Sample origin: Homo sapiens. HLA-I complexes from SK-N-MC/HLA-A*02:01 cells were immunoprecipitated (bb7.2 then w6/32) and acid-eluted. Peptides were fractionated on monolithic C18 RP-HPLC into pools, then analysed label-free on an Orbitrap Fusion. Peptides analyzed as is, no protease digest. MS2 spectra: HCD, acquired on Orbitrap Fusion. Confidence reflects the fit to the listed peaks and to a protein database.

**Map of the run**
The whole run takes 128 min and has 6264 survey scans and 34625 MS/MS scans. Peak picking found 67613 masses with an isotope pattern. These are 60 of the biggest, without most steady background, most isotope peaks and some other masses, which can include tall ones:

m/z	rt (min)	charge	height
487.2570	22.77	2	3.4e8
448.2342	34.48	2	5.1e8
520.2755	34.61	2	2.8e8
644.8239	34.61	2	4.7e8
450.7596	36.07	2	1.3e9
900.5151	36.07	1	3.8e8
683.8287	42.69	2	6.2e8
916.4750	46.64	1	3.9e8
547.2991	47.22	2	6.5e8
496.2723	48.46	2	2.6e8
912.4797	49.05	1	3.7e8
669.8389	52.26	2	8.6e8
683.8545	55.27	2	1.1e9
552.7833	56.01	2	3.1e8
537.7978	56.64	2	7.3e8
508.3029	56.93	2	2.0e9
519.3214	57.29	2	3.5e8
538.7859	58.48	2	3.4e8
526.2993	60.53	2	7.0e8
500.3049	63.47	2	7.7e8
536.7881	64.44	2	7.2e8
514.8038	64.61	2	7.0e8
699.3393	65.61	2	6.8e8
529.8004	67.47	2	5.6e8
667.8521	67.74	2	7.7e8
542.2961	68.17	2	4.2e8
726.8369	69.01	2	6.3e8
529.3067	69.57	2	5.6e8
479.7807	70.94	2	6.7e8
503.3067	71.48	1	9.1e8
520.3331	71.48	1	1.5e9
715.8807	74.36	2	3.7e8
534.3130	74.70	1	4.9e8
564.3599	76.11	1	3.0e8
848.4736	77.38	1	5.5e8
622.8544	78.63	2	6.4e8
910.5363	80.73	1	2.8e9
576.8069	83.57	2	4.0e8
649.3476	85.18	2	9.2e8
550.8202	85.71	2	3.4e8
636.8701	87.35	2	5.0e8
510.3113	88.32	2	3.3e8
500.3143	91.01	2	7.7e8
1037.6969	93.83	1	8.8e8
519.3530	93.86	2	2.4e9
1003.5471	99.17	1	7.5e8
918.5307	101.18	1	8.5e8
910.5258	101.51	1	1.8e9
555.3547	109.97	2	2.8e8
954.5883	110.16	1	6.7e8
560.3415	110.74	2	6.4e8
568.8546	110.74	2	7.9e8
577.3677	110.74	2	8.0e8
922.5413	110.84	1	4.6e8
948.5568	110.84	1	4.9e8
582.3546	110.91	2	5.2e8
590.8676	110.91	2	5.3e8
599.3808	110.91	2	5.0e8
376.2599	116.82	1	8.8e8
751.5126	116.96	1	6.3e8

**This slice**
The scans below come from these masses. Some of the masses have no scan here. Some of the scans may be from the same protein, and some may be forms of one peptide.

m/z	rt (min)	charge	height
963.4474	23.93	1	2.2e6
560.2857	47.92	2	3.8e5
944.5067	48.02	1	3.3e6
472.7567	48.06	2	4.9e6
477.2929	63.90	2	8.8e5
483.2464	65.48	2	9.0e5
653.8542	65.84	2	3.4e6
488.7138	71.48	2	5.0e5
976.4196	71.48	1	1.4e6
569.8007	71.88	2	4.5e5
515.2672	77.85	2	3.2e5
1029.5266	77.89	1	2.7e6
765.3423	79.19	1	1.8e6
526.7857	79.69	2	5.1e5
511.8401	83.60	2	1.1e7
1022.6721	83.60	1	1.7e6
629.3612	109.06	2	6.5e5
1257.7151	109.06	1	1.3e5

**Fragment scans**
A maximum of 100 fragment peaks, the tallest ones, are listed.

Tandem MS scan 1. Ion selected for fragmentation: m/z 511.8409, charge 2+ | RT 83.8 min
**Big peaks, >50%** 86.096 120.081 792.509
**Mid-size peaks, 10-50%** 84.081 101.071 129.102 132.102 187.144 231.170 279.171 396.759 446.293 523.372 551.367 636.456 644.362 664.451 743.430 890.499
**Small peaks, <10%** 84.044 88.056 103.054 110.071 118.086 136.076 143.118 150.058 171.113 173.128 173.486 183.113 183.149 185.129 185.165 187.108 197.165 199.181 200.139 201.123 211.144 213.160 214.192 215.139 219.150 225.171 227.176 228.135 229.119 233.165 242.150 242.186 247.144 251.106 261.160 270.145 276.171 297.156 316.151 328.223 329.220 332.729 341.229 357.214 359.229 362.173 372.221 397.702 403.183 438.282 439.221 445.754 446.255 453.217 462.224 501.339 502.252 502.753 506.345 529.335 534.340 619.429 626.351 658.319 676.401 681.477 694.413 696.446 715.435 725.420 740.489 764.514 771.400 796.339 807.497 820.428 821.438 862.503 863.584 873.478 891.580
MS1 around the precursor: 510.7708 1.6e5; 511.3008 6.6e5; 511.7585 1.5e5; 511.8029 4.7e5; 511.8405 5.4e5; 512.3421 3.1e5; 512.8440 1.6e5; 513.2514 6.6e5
Rank 1: RLAPLIQVI
Assignment confidence: almost certain, 99%
Fragment ions:
- Q-NH3 immonium, 84.044
- L/I immonium, 86.096
- Q immonium, 101.071
- y1, 132.102
- int PL-CO, 183.149
- int LA, 185.129
- int LI-CO, 199.181
- int QV-CO, 200.139
- int PL, 211.144
- y2-H2O, 213.160
- int LI, 227.176
- int QV, 228.135
- y2, 231.170
- int IQ, 242.150
- b6^2, 332.729
- b3, 341.229
- y3, 359.229
- b7^2, 396.759
- b4, 438.282
- b8^2, 446.293
- a5, 523.372
- b5-NH3, 534.340
- b5, 551.367
- a6, 636.456
- b6, 664.451
- a7, 764.514
- b7, 792.509
- a8, 863.584
- b8, 891.580
Probably co-isolated: KLSSLDVFI (2+), giving b2 242.186, y2 279.171, b3 329.220, b5 529.335, b6 644.362, b7 743.430, b8 890.499

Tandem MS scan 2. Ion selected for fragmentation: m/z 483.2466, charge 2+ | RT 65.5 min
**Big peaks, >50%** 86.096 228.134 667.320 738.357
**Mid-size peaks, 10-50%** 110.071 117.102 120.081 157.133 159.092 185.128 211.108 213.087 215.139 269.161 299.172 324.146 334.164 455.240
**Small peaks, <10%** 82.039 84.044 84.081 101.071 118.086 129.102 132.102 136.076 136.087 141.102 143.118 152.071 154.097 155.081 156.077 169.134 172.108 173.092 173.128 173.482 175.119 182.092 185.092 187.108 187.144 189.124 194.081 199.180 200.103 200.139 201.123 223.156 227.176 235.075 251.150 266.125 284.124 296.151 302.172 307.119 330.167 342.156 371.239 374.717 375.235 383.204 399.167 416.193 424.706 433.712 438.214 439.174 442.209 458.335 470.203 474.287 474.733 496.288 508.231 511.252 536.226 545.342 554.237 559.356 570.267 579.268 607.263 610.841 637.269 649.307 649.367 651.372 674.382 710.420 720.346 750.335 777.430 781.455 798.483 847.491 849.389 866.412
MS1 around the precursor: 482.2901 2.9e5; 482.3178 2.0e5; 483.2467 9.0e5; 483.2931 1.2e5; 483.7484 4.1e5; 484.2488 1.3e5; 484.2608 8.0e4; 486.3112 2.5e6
Rank 1: VQAPDWHL
Assignment confidence: almost certain, 99%
Fragment ions:
- Q-NH3 immonium, 84.044
- L/I immonium, 86.096
- Q immonium, 101.071
- H immonium, 110.071
- y1, 132.102
- W immonium, 159.092
- int QA-CO, 172.108
- int PD-CO, 185.092
- int QA, 200.103
- a2, 200.139
- b2-NH3, 211.108
- int PD, 213.087
- b2, 228.134
- y2-H2O, 251.150
- y2, 269.161
- int APD, 284.124
- int WH-CO, 296.151
- b3, 299.172
- int WH, 324.146
- y5^2, 334.164
- int PDW, 399.167
- y7-H2O^2, 424.706
- y7^2, 433.712
- int DWH, 439.174
- y3, 455.240
- int APDW, 470.203
- p-NH3^2, 474.733
- b5, 511.252
- int PDWH, 536.226
- y4, 570.267
- y5-H2O, 649.307
- y5, 667.320
- y6-H2O, 720.346
- y6, 738.357
- y7-NH3, 849.389
- y7, 866.412

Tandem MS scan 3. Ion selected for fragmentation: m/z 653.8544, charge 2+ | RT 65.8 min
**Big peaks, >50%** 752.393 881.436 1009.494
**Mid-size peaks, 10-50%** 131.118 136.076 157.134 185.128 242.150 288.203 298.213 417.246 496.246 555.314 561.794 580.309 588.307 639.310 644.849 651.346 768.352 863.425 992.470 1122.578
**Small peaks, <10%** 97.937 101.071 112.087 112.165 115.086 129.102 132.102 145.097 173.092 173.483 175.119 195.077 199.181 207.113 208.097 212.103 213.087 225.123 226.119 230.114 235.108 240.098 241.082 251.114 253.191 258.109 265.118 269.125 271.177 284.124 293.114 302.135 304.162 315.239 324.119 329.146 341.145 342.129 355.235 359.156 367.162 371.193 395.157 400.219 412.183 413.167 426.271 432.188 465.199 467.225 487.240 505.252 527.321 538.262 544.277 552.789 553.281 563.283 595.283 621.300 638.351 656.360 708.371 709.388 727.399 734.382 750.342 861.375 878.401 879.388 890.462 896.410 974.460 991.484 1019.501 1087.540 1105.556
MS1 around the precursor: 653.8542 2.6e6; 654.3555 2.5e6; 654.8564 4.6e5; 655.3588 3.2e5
Rank 1: ALLQETAYERL
Assignment confidence: almost certain, 99%
Fragment ions:
- Q immonium, 101.071
- R-NH3 immonium, 112.087
- y1, 132.102
- Y immonium, 136.076
- int TA-CO, 145.097
- a2, 157.134
- int TA, 173.092
- b2, 185.128
- int AY-CO, 207.113
- int QE-CO, 230.114
- int AY, 235.108
- int QE-H2O, 240.098
- int LQ, 242.150
- int QE, 258.109
- int YE-CO, 265.118
- y2-NH3, 271.177
- int ETA-H2O, 284.124
- y2, 288.203
- int YE, 293.114
- b3, 298.213
- int ETA, 302.135
- int QET-H2O, 341.145
- int LLQ, 355.235
- int QET, 359.156
- int LQE, 371.193
- y3-NH3, 400.219
- y3, 417.246
- b4, 426.271
- int ETAY, 465.199
- y8-H2O^2, 496.246
- y8^2, 505.252
- a5, 527.321
- y9-H2O^2, 552.789
- y9-NH3^2, 553.281
- b5, 555.314
- y9^2, 561.794
- y4-NH3, 563.283
- y4, 580.309
- b10^2, 588.307
- b6-H2O, 638.351
- p-H2O^2, 644.849
- y5, 651.346
- b6, 656.360
- b7-H2O, 709.388
- b7, 727.399
- y6-H2O, 734.382
- y6, 752.393
- y7-H2O, 863.425
- y7, 881.436
- b8, 890.462
- y8-H2O, 991.484
- y8-NH3, 992.470
- y8, 1009.494
- b9, 1019.501
- y9-NH3, 1105.556
- y9, 1122.578

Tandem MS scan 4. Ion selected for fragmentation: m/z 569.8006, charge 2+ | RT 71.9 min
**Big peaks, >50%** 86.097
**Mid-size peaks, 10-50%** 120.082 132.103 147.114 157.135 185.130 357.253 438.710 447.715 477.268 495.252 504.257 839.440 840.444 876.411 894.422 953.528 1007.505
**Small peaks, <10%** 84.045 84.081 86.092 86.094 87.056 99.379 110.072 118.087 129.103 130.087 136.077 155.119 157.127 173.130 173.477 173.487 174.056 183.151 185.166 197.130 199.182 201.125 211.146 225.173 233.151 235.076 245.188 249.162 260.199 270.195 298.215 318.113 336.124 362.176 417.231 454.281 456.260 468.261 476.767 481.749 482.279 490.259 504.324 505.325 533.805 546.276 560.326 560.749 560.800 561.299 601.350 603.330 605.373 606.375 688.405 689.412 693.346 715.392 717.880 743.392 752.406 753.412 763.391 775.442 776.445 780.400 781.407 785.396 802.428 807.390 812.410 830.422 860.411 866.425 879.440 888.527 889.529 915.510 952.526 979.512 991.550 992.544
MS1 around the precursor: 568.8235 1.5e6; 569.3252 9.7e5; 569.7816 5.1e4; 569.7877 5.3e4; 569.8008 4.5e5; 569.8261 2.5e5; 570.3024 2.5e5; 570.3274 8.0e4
Rank 1: RLM(+15.99)EFNSLI
Assignment confidence: almost certain, 99%
Fragment ions:
- E-H2O immonium, 84.045
- L/I immonium, 86.097
- N immonium, 87.056
- F immonium, 120.082
- y1, 132.103
- int SL-CO, 173.130
- int SL, 201.125
- y2, 245.188
- b2, 270.195
- b3, 417.231
- b7-H2O^2, 438.710
- b7^2, 447.715
- b4-CH4SO, 482.279
- b8-H2O^2, 495.252
- b8^2, 504.257
- b4, 546.276
- p-H2O^2, 560.800
- p-H2O^2 isotope, 561.299
- b5, 693.346
- b6-CH4SO, 743.392
- b6, 807.390
- b7-CH4SO, 830.422
- a7, 866.425
- b7-H2O, 876.411
- b7, 894.422
- a8, 979.512
- b8, 1007.505

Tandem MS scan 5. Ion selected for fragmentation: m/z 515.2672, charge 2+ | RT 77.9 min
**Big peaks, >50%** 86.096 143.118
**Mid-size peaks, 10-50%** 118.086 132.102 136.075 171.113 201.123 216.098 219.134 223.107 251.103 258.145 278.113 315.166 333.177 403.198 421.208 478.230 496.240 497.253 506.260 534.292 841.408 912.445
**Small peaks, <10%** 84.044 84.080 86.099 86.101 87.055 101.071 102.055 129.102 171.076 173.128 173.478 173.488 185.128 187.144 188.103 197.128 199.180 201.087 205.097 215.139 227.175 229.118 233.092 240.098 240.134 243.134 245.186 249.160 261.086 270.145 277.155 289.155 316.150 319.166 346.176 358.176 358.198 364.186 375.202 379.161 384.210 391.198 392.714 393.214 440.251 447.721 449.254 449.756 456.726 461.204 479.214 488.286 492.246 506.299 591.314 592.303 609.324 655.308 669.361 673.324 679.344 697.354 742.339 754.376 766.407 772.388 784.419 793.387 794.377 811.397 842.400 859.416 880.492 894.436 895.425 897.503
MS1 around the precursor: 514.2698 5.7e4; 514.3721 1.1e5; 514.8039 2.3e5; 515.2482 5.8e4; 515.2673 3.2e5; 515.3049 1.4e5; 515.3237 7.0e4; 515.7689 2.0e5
Rank 1: GLSYIYNTV
Assignment confidence: almost certain, 99%
Fragment ions:
- L/I immonium, 86.096
- N immonium, 87.055
- y1, 118.086
- Y immonium, 136.075
- a2, 143.118
- b2, 171.113
- int NT-CO, 188.103
- y2-H2O, 201.123
- int NT, 216.098
- y2, 219.134
- int SY-CO, 223.107
- int SY-H2O, 233.092
- b3-H2O, 240.134
- int YI-CO, 249.160
- int SY, 251.103
- b3, 258.145
- int YI, 277.155
- int YN, 278.113
- y3-H2O, 315.166
- y3-NH3, 316.150
- y3, 333.177
- int LSY-H2O, 346.176
- int LSY, 364.186
- int YNT, 379.161
- int IYN, 391.198
- a4, 393.214
- b4-H2O, 403.198
- b4, 421.208
- y4-H2O, 478.230
- y4-NH3, 479.214
- int IYNT, 492.246
- y4, 496.240
- p-H2O^2, 506.260
- a5, 506.299
- b5, 534.292
- y5-H2O, 591.314
- y5-NH3, 592.303
- y5, 609.324
- a6, 669.361
- b6-H2O, 679.344
- b6, 697.354
- y6-H2O, 754.376
- y6, 772.388
- b7-H2O, 793.387
- b7-NH3, 794.377
- b7, 811.397
- y7-H2O, 841.408
- y7-NH3, 842.400
- y7, 859.416
- b8-H2O, 894.436
- b8-NH3, 895.425
- b8, 912.445

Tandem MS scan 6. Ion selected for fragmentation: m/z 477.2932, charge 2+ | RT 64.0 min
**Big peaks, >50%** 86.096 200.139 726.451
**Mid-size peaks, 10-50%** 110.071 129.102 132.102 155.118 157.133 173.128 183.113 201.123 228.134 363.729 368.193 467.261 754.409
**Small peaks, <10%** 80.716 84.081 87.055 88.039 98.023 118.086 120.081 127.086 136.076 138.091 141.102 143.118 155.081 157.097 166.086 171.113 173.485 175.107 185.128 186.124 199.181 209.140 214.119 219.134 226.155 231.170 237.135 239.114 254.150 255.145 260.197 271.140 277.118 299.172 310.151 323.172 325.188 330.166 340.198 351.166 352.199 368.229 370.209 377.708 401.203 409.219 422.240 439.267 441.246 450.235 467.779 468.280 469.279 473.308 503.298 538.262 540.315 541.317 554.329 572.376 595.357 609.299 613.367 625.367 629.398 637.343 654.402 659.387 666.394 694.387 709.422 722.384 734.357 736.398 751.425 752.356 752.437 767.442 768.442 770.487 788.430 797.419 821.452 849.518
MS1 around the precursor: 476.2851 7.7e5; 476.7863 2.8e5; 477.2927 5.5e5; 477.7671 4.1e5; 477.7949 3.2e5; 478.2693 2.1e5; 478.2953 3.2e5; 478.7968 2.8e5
Rank 1: NLPGVNVKL
Assignment confidence: almost certain, 99%
Fragment ions:
- K-NH3 immonium, 84.081
- L/I immonium, 86.096
- a1, 87.055
- int PG-CO, 127.086
- int GV-CO, 129.102
- y1, 132.102
- int PG, 155.081
- int GV, 157.097
- int VN-CO, 186.124
- a2, 200.139
- int VN, 214.119
- b2, 228.134
- int PGV, 254.150
- y2, 260.197
- int GVN, 271.140
- b3, 325.188
- y7^2, 363.729
- int PGVN, 368.193
- int GVNV, 370.209
- int PGVNV, 467.261
- y4, 473.308
- y5, 572.376
- int PGVNVK, 595.357
- y6, 629.398
- a7, 666.394
- b7, 694.387
- y7-NH3, 709.422
- y7, 726.451
Probably co-isolated: ALNIATHVL (2+), giving b2 185.128, y2 231.170, b3 299.172, y3 368.229, y4 469.279, y5 540.315, y7 767.442

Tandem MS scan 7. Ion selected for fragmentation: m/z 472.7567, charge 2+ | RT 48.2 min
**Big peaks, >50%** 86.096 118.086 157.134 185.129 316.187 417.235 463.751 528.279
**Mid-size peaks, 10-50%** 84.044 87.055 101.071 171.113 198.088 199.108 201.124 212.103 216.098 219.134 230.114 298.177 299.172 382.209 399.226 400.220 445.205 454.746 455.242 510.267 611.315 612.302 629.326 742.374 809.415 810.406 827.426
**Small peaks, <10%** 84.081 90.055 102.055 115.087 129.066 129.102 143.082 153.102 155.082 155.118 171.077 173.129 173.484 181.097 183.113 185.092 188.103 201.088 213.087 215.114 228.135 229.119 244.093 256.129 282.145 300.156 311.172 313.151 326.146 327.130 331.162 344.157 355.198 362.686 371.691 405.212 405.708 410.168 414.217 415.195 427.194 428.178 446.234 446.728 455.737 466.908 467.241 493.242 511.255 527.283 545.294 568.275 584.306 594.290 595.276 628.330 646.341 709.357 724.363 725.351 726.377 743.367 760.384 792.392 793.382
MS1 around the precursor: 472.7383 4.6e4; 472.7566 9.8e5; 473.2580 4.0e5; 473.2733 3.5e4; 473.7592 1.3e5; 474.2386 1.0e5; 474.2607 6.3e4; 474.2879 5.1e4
Rank 1: AINTQEVAV
Assignment confidence: highly likely, 85%
Fragment ions:
- E-H2O immonium, 84.044
- L/I immonium, 86.096
- N immonium, 87.055
- Q immonium, 101.071
- E immonium, 102.055
- y1, 118.086
- a2, 157.134
- y2-H2O, 171.113
- b2, 185.129
- int NT-CO, 188.103
- int NT-H2O, 198.088
- int EV-CO, 201.124
- int TQ-H2O, 212.103
- int NT, 216.098
- int IN, 228.135
- int EV, 229.119
- int TQ, 230.114
- b3-NH3, 282.145
- b3, 299.172
- int EVA, 300.156
- int NTQ-H2O, 326.146
- int NTQ, 344.157
- b4-H2O, 382.209
- y4-H2O, 399.226
- b4, 400.220
- y4, 417.235
- p-H2O^2, 463.751
- b5-H2O, 510.267
- b5-NH3, 511.255
- y5-H2O, 527.283
- b5, 528.279
- y5, 545.294
- y6-H2O, 628.330
- y6, 646.341
- y7-H2O, 742.374
- y7, 760.384
- b8-H2O, 809.415
- b8-NH3, 810.406
- b8, 827.426

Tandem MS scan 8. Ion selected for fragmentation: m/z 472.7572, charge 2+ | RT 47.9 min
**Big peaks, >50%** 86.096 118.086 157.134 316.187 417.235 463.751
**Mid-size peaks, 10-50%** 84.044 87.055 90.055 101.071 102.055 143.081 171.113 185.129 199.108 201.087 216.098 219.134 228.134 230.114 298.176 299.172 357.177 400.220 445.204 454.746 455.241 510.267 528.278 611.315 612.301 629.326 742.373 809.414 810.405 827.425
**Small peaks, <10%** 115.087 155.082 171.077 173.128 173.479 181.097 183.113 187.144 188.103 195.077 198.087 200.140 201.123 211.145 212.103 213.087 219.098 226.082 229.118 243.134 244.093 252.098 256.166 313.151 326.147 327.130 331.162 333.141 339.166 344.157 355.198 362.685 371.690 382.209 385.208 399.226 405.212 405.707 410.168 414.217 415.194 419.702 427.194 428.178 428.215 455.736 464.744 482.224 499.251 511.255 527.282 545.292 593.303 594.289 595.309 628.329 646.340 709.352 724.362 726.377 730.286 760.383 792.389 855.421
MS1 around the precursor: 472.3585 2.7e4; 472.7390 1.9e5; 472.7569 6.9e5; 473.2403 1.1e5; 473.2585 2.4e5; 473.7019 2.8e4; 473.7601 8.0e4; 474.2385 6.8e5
Same precursor as scan 7 and at about the same time. Shared peaks include that scan's b4, b5, b8, y1, y4, y5, y6 and y7.
Rank 1: AINTQEVAV
Assignment confidence: highly likely, 90%
Fragment ions:
- E-H2O immonium, 84.044
- L/I immonium, 86.096
- N immonium, 87.055
- Q immonium, 101.071
- E immonium, 102.055
- y1, 118.086
- a2, 157.134
- y2-H2O, 171.113
- b2, 185.129
- int NT-CO, 188.103
- int NT-H2O, 198.087
- int IN-CO, 200.140
- int EV-CO, 201.123
- int TQ-H2O, 212.103
- int NT, 216.098
- int IN, 228.134
- int EV, 229.118
- int TQ, 230.114
- b3, 299.172
- int NTQ-H2O, 326.147
- int QEV-H2O, 339.166
- int NTQ, 344.157
- int QEV, 357.177
- b4-H2O, 382.209
- y4-H2O, 399.226
- b4, 400.220
- y4, 417.235
- int QEVA, 428.215
- p-H2O^2, 463.751
- b5-H2O, 510.267
- b5-NH3, 511.255
- y5-H2O, 527.282
- b5, 528.278
- y5, 545.292
- y6-H2O, 628.329
- y6, 646.340
- y7-H2O, 742.373
- y7, 760.383
- b8-H2O, 809.414
- b8-NH3, 810.405
- b8, 827.425
Probably co-isolated: AAIENLNEA (2+), giving y1 90.055, b2 143.081, y2 219.098, b3 256.166, y3 333.141, b4 385.208, b5 499.251, b7 726.377, b8 855.421

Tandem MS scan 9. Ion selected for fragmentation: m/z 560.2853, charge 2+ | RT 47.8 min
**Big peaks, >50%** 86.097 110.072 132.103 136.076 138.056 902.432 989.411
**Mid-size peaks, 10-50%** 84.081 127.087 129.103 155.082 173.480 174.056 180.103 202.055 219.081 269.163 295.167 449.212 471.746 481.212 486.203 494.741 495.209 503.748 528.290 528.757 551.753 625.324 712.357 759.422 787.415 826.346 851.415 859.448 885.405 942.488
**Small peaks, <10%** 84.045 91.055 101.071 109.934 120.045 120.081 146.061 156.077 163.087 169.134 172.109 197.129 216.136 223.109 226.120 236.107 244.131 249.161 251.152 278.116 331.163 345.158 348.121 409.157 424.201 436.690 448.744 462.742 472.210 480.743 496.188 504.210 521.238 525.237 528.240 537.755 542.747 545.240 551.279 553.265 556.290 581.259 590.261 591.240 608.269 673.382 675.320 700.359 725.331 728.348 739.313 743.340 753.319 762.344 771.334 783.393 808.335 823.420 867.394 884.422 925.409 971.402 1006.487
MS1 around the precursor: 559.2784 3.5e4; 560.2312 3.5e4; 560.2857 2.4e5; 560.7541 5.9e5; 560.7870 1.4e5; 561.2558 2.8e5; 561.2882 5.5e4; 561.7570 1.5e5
Rank 1: IM(+15.99)ADRTFHL
Assignment confidence: more likely than not, 65%
Fragment ions:
- L/I immonium, 86.097
- H immonium, 110.072
- F immonium, 120.081
- y1, 132.103
- b2-CH4SO, 197.129
- y2-H2O, 251.152
- y2, 269.163
- y8-CH4SO^2, 471.746
- b8^2, 494.741
- y8^2, 503.748
- p-CH4SO^2, 528.290
- p-H2O^2, 551.279
- y5, 673.382
- b7-CH4SO, 787.415
- a7, 823.420
- b7, 851.415
- y7, 859.448
- y8-CH4SO, 942.488
- y8, 1006.487

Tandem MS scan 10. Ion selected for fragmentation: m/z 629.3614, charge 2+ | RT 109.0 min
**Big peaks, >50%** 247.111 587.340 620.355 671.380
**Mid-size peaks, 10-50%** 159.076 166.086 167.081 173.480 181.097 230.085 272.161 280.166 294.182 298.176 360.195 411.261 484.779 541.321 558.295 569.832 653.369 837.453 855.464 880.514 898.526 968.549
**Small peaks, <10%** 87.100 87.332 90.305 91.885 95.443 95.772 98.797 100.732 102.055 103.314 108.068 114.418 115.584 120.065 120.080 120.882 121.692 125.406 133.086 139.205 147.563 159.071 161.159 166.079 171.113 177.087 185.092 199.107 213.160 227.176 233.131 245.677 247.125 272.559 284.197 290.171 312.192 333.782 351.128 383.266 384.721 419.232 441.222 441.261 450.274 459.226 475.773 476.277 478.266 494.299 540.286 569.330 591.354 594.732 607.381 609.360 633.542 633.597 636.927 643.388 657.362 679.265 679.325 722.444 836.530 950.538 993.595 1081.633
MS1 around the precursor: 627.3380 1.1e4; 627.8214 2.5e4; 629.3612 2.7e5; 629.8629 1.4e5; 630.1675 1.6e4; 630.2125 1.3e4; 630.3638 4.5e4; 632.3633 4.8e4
Rank 1: VM(+15.99)IPTLPSILGT
Assignment confidence: almost certain, 99%
Fragment ions:
- y1-H2O, 102.055
- y1, 120.065
- y2-H2O, 159.076
- int PS-H2O, 167.081
- int LG, 171.113
- y2, 177.087
- int PT-H2O, 181.097
- int PS, 185.092
- int PT, 199.107
- int IL, 227.176
- b2, 247.111
- y3-H2O, 272.161
- int LPS-H2O, 280.166
- int ILG, 284.197
- y3, 290.171
- int IPT-H2O, 294.182
- int LPS, 298.176
- int IPT, 312.192
- b3, 360.195
- int LPSI, 411.261
- int M(+15.99)IPT, 459.226
- b5-CH4SO, 494.299
- b5-H2O, 540.286
- b5, 558.295
- y6-H2O, 569.330
- y6, 587.340
- b6-CH4SO, 607.381
- int PTLPSI, 609.360
- p-H2O^2, 620.355
- a6, 643.388
- b6-H2O, 653.369
- b6, 671.380
- b8-H2O, 837.453
- b8, 855.464
- y9-H2O, 880.514
- y9, 898.526
- b9-H2O, 950.538
- b9, 968.549
- y10-H2O, 993.595
- b10, 1081.633

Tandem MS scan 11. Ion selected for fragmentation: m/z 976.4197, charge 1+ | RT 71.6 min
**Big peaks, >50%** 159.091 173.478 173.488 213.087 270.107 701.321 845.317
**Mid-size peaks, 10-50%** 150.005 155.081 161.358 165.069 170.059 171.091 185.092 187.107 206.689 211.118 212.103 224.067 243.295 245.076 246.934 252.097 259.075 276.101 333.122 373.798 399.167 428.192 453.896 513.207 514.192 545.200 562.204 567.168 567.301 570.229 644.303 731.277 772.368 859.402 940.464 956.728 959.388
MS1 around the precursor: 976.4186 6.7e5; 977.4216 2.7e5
Rank 1: M(+15.99)QGPDWNL
Assignment confidence: highly likely, 95%
Fragment ions:
- W immonium, 159.091
- b2-CH4SO, 212.103
- int GPD, 270.107
- b2, 276.101
- b3, 333.122
- int PDW, 399.167
- int PDWN, 513.207
- b5, 545.200
- y5, 644.303
- y6, 701.321
- b6, 731.277
- b7, 845.317
- p-NH3, 959.388

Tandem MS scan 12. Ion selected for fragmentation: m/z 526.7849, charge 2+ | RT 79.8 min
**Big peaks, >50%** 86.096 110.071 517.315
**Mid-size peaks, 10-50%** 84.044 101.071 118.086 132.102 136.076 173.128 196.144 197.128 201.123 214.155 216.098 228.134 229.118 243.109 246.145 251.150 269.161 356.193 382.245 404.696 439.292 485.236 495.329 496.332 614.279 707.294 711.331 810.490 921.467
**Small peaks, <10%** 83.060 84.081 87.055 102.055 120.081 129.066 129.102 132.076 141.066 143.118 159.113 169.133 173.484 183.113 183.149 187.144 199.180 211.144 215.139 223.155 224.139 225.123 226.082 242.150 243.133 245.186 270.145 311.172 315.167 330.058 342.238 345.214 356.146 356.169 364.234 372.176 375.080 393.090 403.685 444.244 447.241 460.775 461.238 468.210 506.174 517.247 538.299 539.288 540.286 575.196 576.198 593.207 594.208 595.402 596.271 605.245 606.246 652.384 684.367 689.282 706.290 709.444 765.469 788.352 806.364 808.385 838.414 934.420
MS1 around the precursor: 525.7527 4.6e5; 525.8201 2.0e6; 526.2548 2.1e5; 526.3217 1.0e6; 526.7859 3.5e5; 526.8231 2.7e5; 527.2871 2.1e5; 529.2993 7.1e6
Rank 1: NQLEEPPLI
Assignment confidence: almost certain, 99%
Fragment ions:
- E-H2O immonium, 84.044
- L/I immonium, 86.096
- a1, 87.055
- Q immonium, 101.071
- E immonium, 102.055
- y1, 132.102
- b2-NH3, 226.082
- b2, 243.109
- y2, 245.186
- y3, 342.238
- int EEP, 356.146
- b3, 356.193
- int LEE, 372.176
- y4, 439.292
- b4-NH3, 468.210
- b4, 485.236
- b5-H2O, 596.271
- b5, 614.279
- b6, 711.331
- b7, 808.385
- b8, 921.467

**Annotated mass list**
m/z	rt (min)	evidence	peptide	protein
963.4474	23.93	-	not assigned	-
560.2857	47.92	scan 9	IM(+15.99)ADRTFHL (uncertain)	MYO10, if the peptide is right
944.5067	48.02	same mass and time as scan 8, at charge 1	AINTQEVAV	HIP1
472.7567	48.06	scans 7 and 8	AINTQEVAV	HIP1
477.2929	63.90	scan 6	NLPGVNVKL	AHNAK
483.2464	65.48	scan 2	VQAPDWHL	AHNAK
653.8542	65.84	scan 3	ALLQETAYERL	COG6
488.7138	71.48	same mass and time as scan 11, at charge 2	M(+15.99)QGPDWNL	AHNAK
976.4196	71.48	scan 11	M(+15.99)QGPDWNL	AHNAK
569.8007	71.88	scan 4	RLM(+15.99)EFNSLI	ATR
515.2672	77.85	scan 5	GLSYIYNTV	COG6
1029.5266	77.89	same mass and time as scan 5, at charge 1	GLSYIYNTV	COG6
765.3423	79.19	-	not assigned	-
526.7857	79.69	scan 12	NQLEEPPLI	HIP1
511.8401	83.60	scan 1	RLAPLIQVI	HIP1 (or a close relative)
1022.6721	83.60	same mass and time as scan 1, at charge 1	RLAPLIQVI	HIP1 (or a close relative)
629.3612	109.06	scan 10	VM(+15.99)IPTLPSILGT	ATR
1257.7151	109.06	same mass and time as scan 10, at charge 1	VM(+15.99)IPTLPSILGT	ATR

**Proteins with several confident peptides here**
- Scans 1, 7, 8 and 12: 3 peptides of Huntingtin-interacting protein 1 (HIP1, O00291). These scans cover residues 47-55, 221-229 and 640-648 of its 1037 residues. 1 of the peptides could also come from a close relative.
- Scans 2, 6 and 11: 3 peptides of Neuroblast differentiation-associated protein AHNAK (AHNAK, Q09666). These scans cover residues 989-996, 2501-2508 and 5505-5513 of its 5890 residues.
- Scans 3 and 5: 2 peptides of Conserved oligomeric Golgi complex subunit 6 (COG6, Q9Y2V7). These scans cover residues 216-226 and 549-557 of its 657 residues.
- Scans 4 and 10: 2 peptides of Serine/threonine-protein kinase ATR (ATR, Q13535). These scans cover residues 2265-2276 and 2337-2345 of its 2644 residues.